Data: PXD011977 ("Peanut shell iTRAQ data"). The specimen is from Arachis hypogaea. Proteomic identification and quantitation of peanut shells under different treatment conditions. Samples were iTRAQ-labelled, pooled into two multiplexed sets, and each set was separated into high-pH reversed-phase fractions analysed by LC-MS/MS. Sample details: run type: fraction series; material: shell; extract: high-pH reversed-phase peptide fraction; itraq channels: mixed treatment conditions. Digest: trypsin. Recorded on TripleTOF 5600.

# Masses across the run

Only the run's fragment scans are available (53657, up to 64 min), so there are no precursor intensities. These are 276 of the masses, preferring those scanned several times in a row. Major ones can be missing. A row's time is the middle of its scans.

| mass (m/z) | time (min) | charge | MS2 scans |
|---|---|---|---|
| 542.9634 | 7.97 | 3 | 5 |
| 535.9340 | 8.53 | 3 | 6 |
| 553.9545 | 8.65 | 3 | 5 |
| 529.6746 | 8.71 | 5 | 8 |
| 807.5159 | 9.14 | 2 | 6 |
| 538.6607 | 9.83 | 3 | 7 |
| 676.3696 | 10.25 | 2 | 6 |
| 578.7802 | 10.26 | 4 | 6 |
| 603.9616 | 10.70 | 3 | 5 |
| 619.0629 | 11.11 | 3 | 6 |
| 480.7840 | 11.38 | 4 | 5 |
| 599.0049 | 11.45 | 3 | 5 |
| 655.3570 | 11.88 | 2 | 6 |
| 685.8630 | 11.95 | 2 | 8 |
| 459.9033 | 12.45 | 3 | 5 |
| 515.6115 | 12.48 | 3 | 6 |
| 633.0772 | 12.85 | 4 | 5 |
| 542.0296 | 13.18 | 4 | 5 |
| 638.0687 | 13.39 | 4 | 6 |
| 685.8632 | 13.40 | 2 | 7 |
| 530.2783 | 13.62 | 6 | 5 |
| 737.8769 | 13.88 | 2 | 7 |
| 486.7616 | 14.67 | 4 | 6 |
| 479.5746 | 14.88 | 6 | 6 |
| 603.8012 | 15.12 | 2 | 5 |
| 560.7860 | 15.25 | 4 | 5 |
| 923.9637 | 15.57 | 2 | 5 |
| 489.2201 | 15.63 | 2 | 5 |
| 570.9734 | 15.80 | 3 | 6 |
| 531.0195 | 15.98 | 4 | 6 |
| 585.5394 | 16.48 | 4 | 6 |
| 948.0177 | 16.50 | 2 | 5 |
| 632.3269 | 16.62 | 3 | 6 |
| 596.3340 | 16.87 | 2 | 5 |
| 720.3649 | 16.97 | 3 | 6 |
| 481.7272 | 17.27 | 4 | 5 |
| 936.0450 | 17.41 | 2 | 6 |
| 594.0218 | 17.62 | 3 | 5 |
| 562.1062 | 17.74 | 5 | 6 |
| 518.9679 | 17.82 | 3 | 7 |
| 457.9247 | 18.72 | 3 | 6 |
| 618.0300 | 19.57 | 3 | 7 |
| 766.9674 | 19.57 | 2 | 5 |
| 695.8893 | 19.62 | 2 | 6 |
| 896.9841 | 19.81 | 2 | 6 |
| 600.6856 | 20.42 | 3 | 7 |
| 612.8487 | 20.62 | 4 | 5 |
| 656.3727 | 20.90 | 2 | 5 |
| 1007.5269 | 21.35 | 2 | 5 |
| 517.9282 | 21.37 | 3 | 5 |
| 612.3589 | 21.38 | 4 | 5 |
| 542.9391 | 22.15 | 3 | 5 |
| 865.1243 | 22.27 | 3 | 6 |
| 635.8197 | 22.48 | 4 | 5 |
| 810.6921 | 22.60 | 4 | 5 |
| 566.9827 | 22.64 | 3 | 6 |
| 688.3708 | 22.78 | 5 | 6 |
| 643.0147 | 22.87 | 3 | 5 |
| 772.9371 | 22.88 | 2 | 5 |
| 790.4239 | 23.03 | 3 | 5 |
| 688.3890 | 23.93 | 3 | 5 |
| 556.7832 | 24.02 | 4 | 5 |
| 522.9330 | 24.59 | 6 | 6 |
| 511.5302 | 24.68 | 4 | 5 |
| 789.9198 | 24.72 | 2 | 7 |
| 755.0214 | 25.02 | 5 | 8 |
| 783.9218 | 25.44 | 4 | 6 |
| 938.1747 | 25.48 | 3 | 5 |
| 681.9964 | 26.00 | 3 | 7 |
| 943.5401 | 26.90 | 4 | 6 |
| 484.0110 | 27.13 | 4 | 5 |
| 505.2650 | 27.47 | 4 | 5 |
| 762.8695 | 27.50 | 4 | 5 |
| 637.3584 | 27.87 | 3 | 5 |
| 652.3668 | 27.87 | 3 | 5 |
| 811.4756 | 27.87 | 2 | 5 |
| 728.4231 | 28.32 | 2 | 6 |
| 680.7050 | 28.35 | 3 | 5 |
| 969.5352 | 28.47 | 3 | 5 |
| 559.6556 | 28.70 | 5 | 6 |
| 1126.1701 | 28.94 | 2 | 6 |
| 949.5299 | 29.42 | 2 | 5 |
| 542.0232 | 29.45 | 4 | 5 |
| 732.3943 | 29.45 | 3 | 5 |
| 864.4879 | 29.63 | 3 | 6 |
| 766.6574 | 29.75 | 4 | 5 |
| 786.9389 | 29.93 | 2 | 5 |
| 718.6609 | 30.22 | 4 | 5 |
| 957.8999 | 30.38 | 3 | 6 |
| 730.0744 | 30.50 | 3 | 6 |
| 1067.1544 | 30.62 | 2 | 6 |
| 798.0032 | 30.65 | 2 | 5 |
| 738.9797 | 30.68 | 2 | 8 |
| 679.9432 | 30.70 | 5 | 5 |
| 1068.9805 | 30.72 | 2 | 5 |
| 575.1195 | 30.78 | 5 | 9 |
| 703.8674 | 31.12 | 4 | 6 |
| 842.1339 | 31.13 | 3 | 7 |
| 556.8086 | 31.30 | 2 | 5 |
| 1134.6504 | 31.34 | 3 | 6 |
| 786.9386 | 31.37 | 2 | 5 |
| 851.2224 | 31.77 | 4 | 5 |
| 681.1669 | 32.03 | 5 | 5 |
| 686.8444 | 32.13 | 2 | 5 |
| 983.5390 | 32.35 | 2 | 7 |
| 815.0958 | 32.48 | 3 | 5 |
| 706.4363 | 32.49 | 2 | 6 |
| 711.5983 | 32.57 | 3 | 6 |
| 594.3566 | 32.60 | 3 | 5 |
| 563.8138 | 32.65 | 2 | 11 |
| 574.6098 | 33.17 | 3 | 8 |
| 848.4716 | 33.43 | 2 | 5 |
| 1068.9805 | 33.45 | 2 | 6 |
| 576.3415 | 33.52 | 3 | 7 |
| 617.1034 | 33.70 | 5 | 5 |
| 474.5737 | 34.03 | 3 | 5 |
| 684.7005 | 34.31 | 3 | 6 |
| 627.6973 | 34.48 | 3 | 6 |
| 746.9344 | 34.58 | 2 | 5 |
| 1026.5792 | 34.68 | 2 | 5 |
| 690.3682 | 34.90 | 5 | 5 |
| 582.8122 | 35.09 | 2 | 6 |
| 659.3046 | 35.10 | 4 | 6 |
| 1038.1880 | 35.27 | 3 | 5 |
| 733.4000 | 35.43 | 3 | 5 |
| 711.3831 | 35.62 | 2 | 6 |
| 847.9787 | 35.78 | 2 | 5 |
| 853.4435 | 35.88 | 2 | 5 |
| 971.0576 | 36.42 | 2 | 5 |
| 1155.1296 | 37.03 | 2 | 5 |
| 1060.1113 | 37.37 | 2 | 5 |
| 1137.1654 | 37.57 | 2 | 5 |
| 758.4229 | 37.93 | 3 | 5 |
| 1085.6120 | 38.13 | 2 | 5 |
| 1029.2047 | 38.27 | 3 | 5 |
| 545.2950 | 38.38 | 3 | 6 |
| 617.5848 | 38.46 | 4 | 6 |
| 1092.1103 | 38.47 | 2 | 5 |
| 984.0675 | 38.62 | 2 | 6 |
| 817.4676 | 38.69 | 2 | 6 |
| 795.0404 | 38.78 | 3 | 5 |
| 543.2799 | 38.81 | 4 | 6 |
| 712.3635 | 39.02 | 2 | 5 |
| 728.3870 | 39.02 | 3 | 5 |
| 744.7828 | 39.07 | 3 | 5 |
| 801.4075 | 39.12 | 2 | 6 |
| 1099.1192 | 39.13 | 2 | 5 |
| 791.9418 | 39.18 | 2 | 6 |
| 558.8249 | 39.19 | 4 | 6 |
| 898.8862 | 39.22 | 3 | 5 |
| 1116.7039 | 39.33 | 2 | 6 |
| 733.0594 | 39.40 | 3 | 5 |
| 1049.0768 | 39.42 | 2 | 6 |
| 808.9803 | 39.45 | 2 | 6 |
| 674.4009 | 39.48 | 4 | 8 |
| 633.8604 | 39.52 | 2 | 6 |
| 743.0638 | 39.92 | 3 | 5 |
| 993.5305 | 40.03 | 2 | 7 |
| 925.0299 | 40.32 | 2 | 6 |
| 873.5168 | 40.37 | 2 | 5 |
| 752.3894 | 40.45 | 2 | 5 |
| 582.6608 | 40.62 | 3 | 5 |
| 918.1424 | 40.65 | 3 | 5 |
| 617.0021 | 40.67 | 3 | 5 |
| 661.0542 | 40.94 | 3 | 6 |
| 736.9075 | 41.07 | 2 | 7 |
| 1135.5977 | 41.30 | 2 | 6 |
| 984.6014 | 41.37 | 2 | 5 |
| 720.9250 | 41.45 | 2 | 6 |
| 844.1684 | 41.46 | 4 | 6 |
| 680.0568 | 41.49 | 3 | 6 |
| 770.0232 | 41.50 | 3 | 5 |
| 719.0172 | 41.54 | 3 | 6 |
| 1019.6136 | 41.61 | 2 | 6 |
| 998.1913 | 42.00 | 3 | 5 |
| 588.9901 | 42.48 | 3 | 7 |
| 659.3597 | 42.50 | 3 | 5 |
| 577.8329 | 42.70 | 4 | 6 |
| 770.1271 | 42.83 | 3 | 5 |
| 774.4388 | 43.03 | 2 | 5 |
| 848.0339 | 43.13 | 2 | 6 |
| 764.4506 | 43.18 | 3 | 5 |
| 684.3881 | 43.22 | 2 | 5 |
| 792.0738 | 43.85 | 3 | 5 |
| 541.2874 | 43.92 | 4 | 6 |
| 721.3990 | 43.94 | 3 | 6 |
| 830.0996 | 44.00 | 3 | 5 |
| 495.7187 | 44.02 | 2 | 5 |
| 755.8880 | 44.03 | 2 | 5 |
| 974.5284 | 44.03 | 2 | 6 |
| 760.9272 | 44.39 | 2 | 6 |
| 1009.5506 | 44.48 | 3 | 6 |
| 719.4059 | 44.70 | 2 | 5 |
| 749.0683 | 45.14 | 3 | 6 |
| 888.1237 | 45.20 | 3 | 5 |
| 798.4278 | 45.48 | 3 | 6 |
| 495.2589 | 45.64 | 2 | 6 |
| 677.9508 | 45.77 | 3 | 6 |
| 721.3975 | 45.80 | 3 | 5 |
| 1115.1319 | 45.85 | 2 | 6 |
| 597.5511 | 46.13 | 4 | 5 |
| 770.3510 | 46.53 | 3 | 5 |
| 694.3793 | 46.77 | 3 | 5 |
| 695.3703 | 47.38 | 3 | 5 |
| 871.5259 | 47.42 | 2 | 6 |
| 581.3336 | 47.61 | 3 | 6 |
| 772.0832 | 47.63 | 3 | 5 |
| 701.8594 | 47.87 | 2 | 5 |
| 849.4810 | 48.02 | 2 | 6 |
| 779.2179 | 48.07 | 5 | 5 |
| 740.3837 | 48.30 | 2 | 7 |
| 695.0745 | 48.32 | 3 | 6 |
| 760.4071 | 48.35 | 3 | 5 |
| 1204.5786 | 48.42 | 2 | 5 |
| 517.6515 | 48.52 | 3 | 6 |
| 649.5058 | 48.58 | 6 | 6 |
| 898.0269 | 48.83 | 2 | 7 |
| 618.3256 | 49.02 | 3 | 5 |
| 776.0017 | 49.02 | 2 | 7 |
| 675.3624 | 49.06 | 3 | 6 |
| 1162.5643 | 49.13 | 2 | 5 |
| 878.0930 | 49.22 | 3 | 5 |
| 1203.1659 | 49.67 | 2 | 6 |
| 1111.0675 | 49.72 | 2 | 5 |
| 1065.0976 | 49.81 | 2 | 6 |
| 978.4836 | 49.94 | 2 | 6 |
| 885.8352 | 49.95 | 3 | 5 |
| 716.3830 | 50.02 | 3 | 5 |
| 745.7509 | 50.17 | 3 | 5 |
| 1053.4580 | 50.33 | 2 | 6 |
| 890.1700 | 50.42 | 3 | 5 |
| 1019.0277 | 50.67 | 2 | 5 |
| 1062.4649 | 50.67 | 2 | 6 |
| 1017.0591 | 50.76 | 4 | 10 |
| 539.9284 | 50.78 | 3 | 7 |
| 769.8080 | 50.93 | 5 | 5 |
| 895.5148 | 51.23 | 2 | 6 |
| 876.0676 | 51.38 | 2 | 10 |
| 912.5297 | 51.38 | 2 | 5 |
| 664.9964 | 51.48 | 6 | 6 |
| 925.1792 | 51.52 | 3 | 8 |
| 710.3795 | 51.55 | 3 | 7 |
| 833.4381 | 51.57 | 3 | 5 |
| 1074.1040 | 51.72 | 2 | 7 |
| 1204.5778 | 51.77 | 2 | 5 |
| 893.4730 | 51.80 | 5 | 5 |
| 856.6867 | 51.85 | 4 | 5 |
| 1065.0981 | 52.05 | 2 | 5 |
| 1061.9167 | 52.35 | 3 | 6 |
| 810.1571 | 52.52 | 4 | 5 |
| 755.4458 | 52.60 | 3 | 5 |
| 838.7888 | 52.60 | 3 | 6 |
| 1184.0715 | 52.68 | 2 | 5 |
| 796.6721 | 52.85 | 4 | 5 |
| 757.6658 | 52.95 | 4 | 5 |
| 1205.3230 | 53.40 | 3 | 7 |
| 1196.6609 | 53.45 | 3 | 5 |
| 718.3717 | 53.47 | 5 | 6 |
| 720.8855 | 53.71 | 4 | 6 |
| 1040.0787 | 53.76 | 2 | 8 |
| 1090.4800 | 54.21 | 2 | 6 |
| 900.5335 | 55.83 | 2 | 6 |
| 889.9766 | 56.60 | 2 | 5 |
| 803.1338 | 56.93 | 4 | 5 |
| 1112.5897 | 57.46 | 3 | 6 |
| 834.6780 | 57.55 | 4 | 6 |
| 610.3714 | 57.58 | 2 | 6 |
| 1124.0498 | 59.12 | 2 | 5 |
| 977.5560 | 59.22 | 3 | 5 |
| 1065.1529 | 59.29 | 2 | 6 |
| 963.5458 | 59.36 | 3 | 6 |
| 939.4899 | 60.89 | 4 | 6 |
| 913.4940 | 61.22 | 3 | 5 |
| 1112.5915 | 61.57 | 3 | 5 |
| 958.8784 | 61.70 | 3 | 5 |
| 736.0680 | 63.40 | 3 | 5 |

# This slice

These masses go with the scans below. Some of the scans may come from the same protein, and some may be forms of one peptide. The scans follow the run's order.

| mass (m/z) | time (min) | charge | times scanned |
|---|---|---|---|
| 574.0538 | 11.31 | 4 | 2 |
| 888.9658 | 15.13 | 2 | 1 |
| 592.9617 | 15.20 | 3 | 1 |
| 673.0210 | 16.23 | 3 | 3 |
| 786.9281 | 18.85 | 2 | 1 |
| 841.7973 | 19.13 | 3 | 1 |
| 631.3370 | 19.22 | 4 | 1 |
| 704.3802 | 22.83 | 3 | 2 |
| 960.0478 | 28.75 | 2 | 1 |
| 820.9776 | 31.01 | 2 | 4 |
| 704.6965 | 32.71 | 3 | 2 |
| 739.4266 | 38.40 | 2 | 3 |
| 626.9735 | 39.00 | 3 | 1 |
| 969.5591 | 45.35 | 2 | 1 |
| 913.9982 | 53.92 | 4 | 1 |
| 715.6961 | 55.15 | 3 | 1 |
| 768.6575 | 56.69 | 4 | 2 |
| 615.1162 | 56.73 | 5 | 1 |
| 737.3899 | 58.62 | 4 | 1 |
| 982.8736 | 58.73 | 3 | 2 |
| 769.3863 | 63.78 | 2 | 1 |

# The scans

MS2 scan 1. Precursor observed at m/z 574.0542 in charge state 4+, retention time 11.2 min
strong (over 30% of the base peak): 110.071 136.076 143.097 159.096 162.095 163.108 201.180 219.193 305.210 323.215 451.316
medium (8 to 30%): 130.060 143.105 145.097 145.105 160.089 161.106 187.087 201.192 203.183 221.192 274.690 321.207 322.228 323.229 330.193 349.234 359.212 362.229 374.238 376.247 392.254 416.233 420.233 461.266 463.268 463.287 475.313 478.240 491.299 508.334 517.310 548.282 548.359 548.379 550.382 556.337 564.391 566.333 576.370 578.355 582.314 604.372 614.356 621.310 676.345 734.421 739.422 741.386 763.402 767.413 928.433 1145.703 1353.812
Plausible peptides: no peptide assigned

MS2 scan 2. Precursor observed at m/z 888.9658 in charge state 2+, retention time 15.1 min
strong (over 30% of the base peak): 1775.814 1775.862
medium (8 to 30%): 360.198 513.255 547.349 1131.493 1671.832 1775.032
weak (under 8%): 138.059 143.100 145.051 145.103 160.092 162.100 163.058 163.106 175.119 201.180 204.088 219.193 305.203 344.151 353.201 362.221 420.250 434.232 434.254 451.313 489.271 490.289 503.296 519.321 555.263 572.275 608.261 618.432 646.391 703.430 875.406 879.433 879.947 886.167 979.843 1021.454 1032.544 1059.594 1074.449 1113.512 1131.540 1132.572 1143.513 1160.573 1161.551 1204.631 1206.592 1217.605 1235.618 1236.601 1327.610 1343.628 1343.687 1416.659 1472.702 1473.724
Plausible peptides:
#1 [iTRAQ8plex]-ELVGGAAMGGGHFGGR (fairly high, 90%)
Ions assigned:
mz,ion
175.119,y(1)
434.254,b(1)
547.349,b(2)
703.430,b(4)
875.406,y(9)
879.947,parent-18^2
1131.493,y(13)
1204.631,b(11)
1343.687,y(15)

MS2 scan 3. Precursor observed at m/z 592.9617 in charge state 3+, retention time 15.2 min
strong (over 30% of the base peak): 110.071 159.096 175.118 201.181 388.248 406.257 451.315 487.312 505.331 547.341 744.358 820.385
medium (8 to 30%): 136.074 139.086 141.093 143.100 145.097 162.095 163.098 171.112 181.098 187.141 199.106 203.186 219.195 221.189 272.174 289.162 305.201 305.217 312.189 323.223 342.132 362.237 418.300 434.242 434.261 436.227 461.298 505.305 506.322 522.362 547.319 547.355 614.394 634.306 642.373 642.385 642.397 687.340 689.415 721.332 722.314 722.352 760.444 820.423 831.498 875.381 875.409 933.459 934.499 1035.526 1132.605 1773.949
The same neutral mass as scan 2, at another charge and at about the same time. Shared peaks include scan 2's b(1), b(2) and y(1).
Plausible peptides:
#1 [iTRAQ8plex]-ELVGGAAMGGGHFGGR (high, 99%)
Ions assigned:
mz,ion
110.071,immonium H
175.118,y(1)
289.162,y(3)
406.257,a(1)
434.261,b(1)
436.227,y(4)
547.341,b(2)
687.340,y(7)
744.358,y(8)
760.444,b(5)
831.498,b(6)
875.381,y(9)

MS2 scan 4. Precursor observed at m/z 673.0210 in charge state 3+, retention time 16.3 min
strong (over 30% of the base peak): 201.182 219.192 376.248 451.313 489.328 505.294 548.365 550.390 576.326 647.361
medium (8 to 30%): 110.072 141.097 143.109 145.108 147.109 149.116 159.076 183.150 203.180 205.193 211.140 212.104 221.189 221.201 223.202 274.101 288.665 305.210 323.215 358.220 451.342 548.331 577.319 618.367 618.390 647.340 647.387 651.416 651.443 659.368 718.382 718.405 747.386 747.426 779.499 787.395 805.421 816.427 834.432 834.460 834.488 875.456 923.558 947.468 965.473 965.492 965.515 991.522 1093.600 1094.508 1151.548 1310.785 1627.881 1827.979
Plausible peptides:
#1 [iTRAQ8plex]-AIEESMEGSGATVK[iTRAQ8plex] (high, 99%)
Ions assigned:
mz,ion
376.248,b(1)
451.313,y(1)
489.328,b(2)
550.390,y(2)
618.367,b(3)
651.443,y(3)
747.426,b(4)
779.499,y(5)
816.427,b(5)-18
834.460,b(5)
923.558,y(7)
947.468,b(6)-18
965.492,b(6)
1151.548,b(8)

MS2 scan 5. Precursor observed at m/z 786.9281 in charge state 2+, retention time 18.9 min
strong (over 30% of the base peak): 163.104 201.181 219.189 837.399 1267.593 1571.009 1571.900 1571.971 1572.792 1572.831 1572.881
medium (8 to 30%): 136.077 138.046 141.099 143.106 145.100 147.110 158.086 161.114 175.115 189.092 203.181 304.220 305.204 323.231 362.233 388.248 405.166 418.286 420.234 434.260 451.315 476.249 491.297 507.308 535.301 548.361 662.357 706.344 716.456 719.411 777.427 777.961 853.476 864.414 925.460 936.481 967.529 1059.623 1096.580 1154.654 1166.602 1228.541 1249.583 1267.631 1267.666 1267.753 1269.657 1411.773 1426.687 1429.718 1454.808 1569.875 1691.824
Plausible peptides: no peptide assigned

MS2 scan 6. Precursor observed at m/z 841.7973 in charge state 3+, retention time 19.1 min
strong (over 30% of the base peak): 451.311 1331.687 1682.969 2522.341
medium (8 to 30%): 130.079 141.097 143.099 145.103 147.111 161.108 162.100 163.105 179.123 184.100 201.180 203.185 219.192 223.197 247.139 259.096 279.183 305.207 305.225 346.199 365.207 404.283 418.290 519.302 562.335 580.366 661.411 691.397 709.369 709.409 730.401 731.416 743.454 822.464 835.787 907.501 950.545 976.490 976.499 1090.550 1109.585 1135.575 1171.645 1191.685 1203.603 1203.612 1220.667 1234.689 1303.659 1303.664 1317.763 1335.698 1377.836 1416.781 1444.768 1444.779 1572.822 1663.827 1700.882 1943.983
Plausible peptides:
#1 [iTRAQ8plex]-VDRDADNLQLQQLEEK[iTRAQ8plex] selected as M+1 (high, 99%)
Ions assigned:
mz,ion
346.199,y(3)-18^2
404.283,b(1)
451.311,y(1)
519.302,b(2)
580.366,y(2)
691.397,y(3)-18
709.409,y(3)
822.464,y(11)-18^2
835.787,parent-17^3
907.501,b(13)^2
950.545,y(5)
976.499,b(6)
1090.550,b(7)
1191.685,y(7)
1203.612,b(8)
1331.687,b(9)
1416.781,a(10)
1444.768,b(10)
1572.822,b(11)
1700.882,b(12)

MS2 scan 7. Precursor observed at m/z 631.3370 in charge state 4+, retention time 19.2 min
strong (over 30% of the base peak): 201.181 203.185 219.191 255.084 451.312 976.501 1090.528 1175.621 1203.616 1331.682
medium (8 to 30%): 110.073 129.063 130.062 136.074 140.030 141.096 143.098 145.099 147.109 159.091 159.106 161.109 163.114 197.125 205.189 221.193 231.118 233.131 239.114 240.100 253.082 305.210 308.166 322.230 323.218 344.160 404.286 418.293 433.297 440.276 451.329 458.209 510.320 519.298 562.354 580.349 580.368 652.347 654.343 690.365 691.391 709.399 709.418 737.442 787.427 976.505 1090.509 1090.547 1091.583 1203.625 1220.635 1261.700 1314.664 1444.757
Plausible peptides:
#1 [iTRAQ8plex]-VDRDADNLQLQQLEEK[iTRAQ8plex] (high, 99%)
Ions assigned:
mz,ion
305.210,tag ion
404.286,b(1)
451.312,y(1)
519.298,b(2)
562.354,y(2)-18
580.368,y(2)
691.391,y(3)-18
709.399,y(3)
976.501,b(6)
1090.547,b(7)
1203.625,b(8)
1314.664,b(9)-17
1331.682,b(9)
1444.757,b(10)

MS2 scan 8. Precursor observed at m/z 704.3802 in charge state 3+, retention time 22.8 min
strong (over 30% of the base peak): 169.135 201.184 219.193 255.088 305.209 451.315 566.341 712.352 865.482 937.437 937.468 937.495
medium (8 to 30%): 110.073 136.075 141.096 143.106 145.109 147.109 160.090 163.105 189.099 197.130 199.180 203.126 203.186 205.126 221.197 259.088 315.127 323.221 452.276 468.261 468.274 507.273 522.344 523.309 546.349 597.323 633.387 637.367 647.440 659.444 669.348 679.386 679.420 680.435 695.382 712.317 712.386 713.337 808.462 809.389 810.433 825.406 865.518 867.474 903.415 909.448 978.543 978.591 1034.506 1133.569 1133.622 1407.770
Plausible peptides:
#1 [iTRAQ8plex]-YEDPQPVLGLEDK[iTRAQ8plex] (high, 99%)
Ions assigned:
mz,ion
136.075,immonium Y
305.209,tag ion
451.315,y(1)
468.274,b(1)
566.341,y(2)
597.323,b(2)
695.382,y(3)
712.352,b(3)
808.462,y(4)
809.389,b(4)
865.482,y(5)
937.468,b(5)
978.591,y(6)
1034.506,b(6)
1133.569,b(7)

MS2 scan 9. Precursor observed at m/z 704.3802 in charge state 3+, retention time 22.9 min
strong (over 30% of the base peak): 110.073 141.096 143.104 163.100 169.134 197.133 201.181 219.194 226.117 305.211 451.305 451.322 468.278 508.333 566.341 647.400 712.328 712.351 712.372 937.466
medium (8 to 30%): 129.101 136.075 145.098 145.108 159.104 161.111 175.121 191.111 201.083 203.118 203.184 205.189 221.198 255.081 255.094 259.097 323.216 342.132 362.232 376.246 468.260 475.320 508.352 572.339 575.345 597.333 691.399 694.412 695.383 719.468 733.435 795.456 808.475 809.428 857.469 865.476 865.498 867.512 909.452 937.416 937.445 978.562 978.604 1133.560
Same precursor as scan 8 and at about the same time. Recurring here: that scan's b(3), b(5), b(7), y(1), y(2), y(3), y(4) and y(5).
Plausible peptides:
#1 [iTRAQ8plex]-YEDPQPVLGLEDK[iTRAQ8plex] (high, 99%)
Ions assigned:
mz,ion
136.075,immonium Y
305.211,tag ion
342.132,internal-EDP
451.322,y(1)
468.278,b(1)
566.341,y(2)
691.399,y(10)-18^2
695.383,y(3)
712.351,b(3)
808.475,y(4)
865.498,y(5)
937.466,b(5)
978.562,y(6)
1133.560,b(7)

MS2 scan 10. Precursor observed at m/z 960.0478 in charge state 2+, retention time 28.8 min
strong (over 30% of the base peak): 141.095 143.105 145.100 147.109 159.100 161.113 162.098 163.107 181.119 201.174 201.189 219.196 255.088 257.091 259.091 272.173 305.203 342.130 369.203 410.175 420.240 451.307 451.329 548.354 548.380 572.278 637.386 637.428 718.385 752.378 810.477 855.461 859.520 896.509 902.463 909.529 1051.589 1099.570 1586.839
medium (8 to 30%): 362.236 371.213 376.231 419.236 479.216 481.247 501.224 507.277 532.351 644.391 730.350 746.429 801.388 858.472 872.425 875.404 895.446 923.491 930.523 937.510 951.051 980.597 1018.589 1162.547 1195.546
Plausible peptides: unidentified

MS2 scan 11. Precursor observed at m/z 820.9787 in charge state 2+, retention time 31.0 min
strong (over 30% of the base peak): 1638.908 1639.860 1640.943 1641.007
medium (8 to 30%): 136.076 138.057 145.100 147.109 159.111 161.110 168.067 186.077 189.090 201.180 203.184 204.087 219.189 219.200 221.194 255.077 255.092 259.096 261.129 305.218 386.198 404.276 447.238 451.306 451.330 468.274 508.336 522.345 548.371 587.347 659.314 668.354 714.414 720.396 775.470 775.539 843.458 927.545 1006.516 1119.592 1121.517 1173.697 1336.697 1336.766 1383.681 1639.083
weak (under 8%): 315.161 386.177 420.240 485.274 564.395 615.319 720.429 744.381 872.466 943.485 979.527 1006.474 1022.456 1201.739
Plausible peptides:
#1 [iTRAQ8plex]-YFVEYIAK[iTRAQ8plex] (high, 98%)
Ions assigned:
mz,ion
136.076,immonium Y
468.274,b(1)
522.345,y(2)
587.347,y(7)^2
714.414,b(3)
843.458,b(4)
927.545,y(5)
1006.516,b(5)
1119.592,b(6)
1173.697,y(7)
1640.943,parent

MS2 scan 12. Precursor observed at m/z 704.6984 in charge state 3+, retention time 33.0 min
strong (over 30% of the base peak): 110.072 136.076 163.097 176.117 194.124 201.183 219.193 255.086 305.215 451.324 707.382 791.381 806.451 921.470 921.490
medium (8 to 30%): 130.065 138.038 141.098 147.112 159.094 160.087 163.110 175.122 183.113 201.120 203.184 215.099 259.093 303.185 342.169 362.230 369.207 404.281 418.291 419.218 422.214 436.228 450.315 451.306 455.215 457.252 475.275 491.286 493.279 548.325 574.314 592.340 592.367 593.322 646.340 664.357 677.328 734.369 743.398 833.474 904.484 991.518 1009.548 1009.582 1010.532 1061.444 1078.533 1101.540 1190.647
Plausible peptides:
#1 [iTRAQ8plex]-STVDVDLSSLGGGMNISR (high, 99%)
Ions assigned:
mz,ion
175.122,y(1)
305.215,tag ion
475.275,b(2)-18
592.367,b(3)
677.328,y(6)
707.382,b(4)
734.369,y(7)
791.381,y(8)
806.451,b(5)
904.484,y(9)
921.490,b(6)
991.518,y(10)
1078.533,y(11)
1190.647,b(9)-18

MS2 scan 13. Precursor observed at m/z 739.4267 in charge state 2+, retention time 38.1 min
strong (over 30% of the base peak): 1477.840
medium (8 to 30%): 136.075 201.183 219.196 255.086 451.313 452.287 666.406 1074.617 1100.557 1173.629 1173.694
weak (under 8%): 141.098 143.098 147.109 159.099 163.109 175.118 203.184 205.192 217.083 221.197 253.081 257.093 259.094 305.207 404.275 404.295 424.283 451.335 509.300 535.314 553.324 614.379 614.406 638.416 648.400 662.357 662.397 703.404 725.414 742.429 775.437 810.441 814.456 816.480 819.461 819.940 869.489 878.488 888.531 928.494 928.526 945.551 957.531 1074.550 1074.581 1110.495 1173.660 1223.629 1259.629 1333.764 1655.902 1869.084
Plausible peptides:
#1 [iTRAQ8plex]-VEELLSLQSR (fairly high, 90%)
Ions assigned:
mz,ion
175.118,y(1)
404.275,b(1)
662.357,b(3)
703.404,y(6)
775.437,b(4)
816.480,y(7)
888.531,b(5)
928.494,y(8)-17
945.551,y(8)
957.531,b(6)-18
1074.581,y(9)
1477.840,parent

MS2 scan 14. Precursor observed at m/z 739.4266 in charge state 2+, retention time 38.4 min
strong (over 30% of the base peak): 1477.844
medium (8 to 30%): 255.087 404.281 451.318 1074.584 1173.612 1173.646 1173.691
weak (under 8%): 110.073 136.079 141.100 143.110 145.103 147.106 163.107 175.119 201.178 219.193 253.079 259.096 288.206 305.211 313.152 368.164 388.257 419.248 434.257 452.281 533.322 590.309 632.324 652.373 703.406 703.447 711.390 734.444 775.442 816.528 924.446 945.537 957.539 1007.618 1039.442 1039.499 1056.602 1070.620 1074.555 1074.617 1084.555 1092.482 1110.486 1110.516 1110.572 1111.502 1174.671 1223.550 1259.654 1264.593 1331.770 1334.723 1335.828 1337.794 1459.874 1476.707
Same precursor as scan 13 and at about the same time. Shared peaks include that scan's b(1), b(4), y(1), y(6), y(8) and y(9).
Plausible peptides:
#1 [iTRAQ8plex]-VEELLSLQSR (fairly high, 90%)
Ions assigned:
mz,ion
175.119,y(1)
305.211,tag ion
404.281,b(1)
533.322,b(2)
703.406,y(6)
775.442,b(4)
945.537,y(8)
1074.584,y(9)
1477.844,parent

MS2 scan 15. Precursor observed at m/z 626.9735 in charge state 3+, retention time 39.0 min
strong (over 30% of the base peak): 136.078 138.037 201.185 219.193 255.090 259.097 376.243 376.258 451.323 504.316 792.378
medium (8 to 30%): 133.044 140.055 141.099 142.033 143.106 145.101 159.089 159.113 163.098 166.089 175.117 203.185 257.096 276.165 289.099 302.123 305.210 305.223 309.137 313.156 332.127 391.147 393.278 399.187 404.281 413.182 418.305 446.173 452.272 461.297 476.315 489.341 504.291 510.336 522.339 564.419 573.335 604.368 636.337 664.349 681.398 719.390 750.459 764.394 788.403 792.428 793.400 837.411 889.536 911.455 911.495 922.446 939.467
Plausible peptides: not identified

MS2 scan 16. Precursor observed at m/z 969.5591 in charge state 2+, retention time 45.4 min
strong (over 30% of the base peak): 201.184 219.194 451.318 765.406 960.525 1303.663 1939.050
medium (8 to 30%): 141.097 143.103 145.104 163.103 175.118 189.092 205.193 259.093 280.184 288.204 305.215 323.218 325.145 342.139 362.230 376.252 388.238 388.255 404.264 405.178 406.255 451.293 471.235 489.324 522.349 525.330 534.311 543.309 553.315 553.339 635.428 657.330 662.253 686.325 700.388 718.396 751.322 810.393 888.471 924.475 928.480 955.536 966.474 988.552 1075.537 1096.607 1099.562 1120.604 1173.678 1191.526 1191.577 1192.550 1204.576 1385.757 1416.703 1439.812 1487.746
Plausible peptides:
#1 [iTRAQ8plex]-TFPDYFEVLAK[iTRAQ8plex] (high, 99%)
Ions assigned:
mz,ion
406.255,b(1)
451.318,y(1)
522.349,y(2)
525.330,a(2)
553.339,b(2)
635.428,y(3)
751.322,internal-PDYFEV
765.406,b(4)
928.480,b(5)
960.525,parent-18^2
1075.537,b(6)
1173.678,y(7)
1204.576,b(7)
1303.663,b(8)
1385.757,y(9)
1487.746,b(10)

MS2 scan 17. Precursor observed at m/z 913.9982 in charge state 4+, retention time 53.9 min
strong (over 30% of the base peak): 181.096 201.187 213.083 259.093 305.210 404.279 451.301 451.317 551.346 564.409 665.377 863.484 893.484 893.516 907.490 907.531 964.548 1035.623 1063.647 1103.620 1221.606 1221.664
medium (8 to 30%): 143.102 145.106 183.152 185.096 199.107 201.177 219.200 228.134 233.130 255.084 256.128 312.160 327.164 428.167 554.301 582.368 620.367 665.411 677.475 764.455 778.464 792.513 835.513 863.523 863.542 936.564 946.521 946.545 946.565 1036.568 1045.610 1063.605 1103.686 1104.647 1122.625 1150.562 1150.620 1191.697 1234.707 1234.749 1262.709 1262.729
Plausible peptides:
#1 [Acetyl]-AAAAARPIVTVQALEGDMATDSAPTVPLPDVMK[iTRAQ8plex] (fairly high, 90%)
Ions assigned:
mz,ion
228.134,a(3)
256.128,b(3)
327.164,b(4)
451.317,y(1)
554.301,b(6)
582.368,y(2)
764.455,b(8)
835.513,a(9)
863.523,b(9)
893.516,y(5)
936.564,a(10)
946.545,b(10)-18
964.548,b(10)
1045.610,b(11)-18
1063.605,b(11)
1191.697,b(12)
1262.729,b(13)

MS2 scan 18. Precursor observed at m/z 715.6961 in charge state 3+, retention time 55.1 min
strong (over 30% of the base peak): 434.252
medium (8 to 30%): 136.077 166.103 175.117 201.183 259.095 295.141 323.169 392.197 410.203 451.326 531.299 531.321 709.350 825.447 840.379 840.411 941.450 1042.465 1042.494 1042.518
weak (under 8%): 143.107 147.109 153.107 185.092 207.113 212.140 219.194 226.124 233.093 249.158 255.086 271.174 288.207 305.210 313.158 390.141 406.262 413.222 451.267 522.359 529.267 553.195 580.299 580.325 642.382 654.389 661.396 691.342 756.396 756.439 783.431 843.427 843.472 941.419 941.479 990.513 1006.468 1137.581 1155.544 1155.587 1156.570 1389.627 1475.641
Plausible peptides:
#1 [iTRAQ8plex]-EPPQSFLTTMEEYIR (high, 99%)
Ions assigned:
mz,ion
136.077,immonium Y
175.117,y(1)
233.093,internal-TM
271.174,y(2)-17
288.207,y(2)
305.210,tag ion
323.169,internal-PPQ
406.262,a(1)
410.203,internal-PPQS
434.252,b(1)
451.267,y(3)
531.299,b(2)
553.195,internal-MEEY
580.299,y(4)
691.342,y(5)-18
709.350,y(5)
825.447,b(5)-18
840.379,y(6)
941.450,y(7)
990.513,b(6)
1042.494,y(8)
1137.581,y(9)-18
1155.587,y(9)

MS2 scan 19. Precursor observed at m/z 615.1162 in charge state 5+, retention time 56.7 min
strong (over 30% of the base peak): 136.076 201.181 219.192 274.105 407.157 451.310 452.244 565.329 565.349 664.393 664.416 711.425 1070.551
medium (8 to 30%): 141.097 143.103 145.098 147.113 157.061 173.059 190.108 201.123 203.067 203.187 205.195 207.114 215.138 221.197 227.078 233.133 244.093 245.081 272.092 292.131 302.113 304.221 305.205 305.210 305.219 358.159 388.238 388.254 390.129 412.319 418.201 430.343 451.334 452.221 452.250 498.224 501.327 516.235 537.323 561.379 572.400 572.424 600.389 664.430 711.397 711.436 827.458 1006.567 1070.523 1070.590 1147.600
Plausible peptides:
#1 [iTRAQ8plex]-M[Oxidation]LVYQDLLTGDELLSDSFPYK[iTRAQ8plex] (fairly high, 90%)
Ions assigned:
mz,ion
136.076,immonium Y
274.105,internal-TGD
305.210,tag ion
358.159,internal-DEL
407.157,internal-YQD
451.310,y(1)
452.250,b(1)
565.329,b(2)
664.393,b(3)
711.436,y(3)
827.458,b(4)
1070.551,b(6)
1147.600,y(7)

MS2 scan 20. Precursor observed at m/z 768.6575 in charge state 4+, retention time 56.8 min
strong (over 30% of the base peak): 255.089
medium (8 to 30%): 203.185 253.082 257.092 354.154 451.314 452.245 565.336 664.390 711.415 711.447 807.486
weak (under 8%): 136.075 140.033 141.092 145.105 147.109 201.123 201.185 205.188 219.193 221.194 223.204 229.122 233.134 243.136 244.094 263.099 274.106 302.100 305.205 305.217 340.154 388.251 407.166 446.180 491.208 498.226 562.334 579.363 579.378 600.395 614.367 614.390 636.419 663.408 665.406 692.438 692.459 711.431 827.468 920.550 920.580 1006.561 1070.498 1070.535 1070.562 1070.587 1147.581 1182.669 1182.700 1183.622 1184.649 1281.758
The same neutral mass as scan 19, in a different charge state and at about the same time. Shared peaks include that scan's b(1), b(2), b(3), b(4), b(6), y(1), y(3) and y(7).
Plausible peptides:
#1 [iTRAQ8plex]-M[Oxidation]LVYQDLLTGDELLSDSFPYK[iTRAQ8plex] (high, 99%)
Ions assigned:
mz,ion
136.075,immonium Y
451.314,y(1)
452.245,b(1)
565.336,b(2)
600.395,b(3)-64
614.390,y(2)
664.390,b(3)
711.431,y(3)
827.468,b(4)
1070.562,b(6)
1147.581,y(7)
1183.622,b(7)

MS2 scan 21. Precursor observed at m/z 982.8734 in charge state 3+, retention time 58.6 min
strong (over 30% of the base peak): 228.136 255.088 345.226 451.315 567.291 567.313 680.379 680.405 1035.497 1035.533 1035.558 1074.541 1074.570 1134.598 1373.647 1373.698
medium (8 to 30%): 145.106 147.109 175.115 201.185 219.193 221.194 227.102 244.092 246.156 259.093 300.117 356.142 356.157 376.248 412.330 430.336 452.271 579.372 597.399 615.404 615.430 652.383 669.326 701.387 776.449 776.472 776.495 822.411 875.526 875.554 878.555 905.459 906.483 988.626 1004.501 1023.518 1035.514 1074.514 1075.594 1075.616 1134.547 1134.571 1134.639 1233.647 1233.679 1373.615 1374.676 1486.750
Plausible peptides:
#1 [iTRAQ8plex]-FDLPEEVVQVLPSDPFEQLDVAR (high, 99%)
Ions assigned:
mz,ion
246.156,y(2)
300.117,internal-PSD
345.226,y(3)
356.142,internal-PEE
567.313,b(2)
680.379,b(3)
701.387,y(6)
906.483,b(5)
1035.533,b(6)
1074.570,y(9)
1134.598,b(7)
1233.679,b(8)
1373.647,y(12)
1486.750,y(13)

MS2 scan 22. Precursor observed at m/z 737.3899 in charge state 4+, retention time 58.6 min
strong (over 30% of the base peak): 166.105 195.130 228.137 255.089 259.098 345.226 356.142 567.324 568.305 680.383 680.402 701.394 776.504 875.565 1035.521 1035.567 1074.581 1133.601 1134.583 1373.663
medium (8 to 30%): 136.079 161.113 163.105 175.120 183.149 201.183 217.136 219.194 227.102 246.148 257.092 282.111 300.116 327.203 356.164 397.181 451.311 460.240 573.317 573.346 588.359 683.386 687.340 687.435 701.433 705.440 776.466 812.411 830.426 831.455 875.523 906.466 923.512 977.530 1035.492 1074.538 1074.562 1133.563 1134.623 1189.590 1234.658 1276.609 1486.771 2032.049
The same neutral mass as scan 21, in a different charge state and at about the same time. Recurring here: scan 21's b(3), b(6), b(7), y(3), y(6), y(9), y(12) and y(13).
Plausible peptides:
#1 [iTRAQ8plex]-FDLPEEVVQVLPSDPFEQLDVAR (high, 99%)
Ions assigned:
mz,ion
175.120,y(1)
327.203,internal-VVQ
345.226,y(3)
573.346,y(5)
680.383,b(3)
683.386,y(6)-18
687.340,y(12)^2
701.394,y(6)
812.411,y(7)-18
830.426,y(7)
1035.521,b(6)
1074.562,y(9)
1134.583,b(7)
1189.590,y(10)
1276.609,y(11)
1373.663,y(12)
1486.771,y(13)

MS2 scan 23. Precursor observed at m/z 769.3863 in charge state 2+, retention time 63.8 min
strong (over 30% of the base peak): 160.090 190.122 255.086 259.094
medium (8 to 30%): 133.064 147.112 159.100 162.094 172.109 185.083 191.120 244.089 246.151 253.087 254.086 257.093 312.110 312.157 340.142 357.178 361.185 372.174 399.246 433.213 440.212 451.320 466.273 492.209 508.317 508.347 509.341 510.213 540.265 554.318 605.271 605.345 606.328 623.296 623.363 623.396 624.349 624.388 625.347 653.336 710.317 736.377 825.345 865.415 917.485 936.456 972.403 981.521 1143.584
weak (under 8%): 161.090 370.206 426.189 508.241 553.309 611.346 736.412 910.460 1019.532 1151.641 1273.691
Plausible peptides: not identified

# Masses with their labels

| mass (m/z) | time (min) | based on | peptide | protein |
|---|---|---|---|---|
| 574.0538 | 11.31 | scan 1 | unassigned | - |
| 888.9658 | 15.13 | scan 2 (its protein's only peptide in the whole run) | [iTRAQ8plex]-ELVGGAAMGGGHFGGR | Glabrous enhancer-binding protein-like DBD domain-containing protein (A0A444YKD7) (rests on one peptide) |
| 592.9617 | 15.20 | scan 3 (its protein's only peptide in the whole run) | [iTRAQ8plex]-ELVGGAAMGGGHFGGR | Glabrous enhancer-binding protein-like DBD domain-containing protein (A0A444YKD7) (rests on one peptide) |
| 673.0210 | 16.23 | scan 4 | [iTRAQ8plex]-AIEESMEGSGATVK[iTRAQ8plex] | J domain-containing protein (A0A445DVT5) |
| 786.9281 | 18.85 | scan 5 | unassigned | - |
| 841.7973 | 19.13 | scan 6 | [iTRAQ8plex]-VDRDADNLQLQQLEEK[iTRAQ8plex] selected as M+1 | FHA domain-containing protein (A0A445C0R4) |
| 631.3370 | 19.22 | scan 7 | [iTRAQ8plex]-VDRDADNLQLQQLEEK[iTRAQ8plex] | FHA domain-containing protein (A0A445C0R4) |
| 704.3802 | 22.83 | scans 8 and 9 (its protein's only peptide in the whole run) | [iTRAQ8plex]-YEDPQPVLGLEDK[iTRAQ8plex] | PWWP domain-containing protein (A0A444YZ68) (rests on one peptide) |
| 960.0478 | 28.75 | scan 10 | unassigned | - |
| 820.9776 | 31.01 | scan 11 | [iTRAQ8plex]-YFVEYIAK[iTRAQ8plex] | J domain-containing protein (A0A445DVT5) |
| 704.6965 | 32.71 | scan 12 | [iTRAQ8plex]-STVDVDLSSLGGGMNISR | FHA domain-containing protein (A0A445C0R4) |
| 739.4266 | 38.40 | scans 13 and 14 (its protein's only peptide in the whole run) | [iTRAQ8plex]-VEELLSLQSR | Putative dolichyl-diphosphooligosaccharide--protein glycosyltransferase subunit 3B (A0A444XVL2) (rests on one peptide) |
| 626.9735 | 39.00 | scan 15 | unassigned | - |
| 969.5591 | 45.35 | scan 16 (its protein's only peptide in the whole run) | [iTRAQ8plex]-TFPDYFEVLAK[iTRAQ8plex] | 3-phosphoshikimate 1-carboxyvinyltransferase (A0A445E9D3) (rests on one peptide) |
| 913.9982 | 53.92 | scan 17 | [Acetyl]-AAAAARPIVTVQALEGDMATDSAPTVPLPDVMK[iTRAQ8plex] | a variant or close relative of 60S ribosomal protein L4/L1 (A0A075BIU4) |
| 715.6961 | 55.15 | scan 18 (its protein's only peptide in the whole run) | [iTRAQ8plex]-EPPQSFLTTMEEYIR | ENTH domain-containing protein (A0A444ZSD6) (rests on one peptide) |
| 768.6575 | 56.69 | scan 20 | [iTRAQ8plex]-M[Oxidation]LVYQDLLTGDELLSDSFPYK[iTRAQ8plex] | Translationally-controlled tumor protein homolog (A0A6B9VAY7) |
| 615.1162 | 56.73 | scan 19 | [iTRAQ8plex]-M[Oxidation]LVYQDLLTGDELLSDSFPYK[iTRAQ8plex] | Translationally-controlled tumor protein homolog (A0A6B9VAY7) |
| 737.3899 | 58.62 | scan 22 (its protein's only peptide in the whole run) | [iTRAQ8plex]-FDLPEEVVQVLPSDPFEQLDVAR | At4g15545-like C-terminal domain-containing protein (A0A445AX64) (rests on one peptide) |
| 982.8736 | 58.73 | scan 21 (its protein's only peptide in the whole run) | [iTRAQ8plex]-FDLPEEVVQVLPSDPFEQLDVAR | At4g15545-like C-terminal domain-containing protein (A0A445AX64) (rests on one peptide) |
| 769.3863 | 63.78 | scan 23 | unassigned | - |

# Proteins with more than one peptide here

- Scans 4 and 11: 2 peptides of J domain-containing protein (Ahy_A03g013632, A0A445DVT5). These scans cover residues 139-146 and 559-572 of its 707 residues.
- Scans 6, 7 and 12: 2 peptides of FHA domain-containing protein (Ahy_A08g040840, A0A445C0R4). These scans cover residues 40-57 and 229-244 of its 341 residues.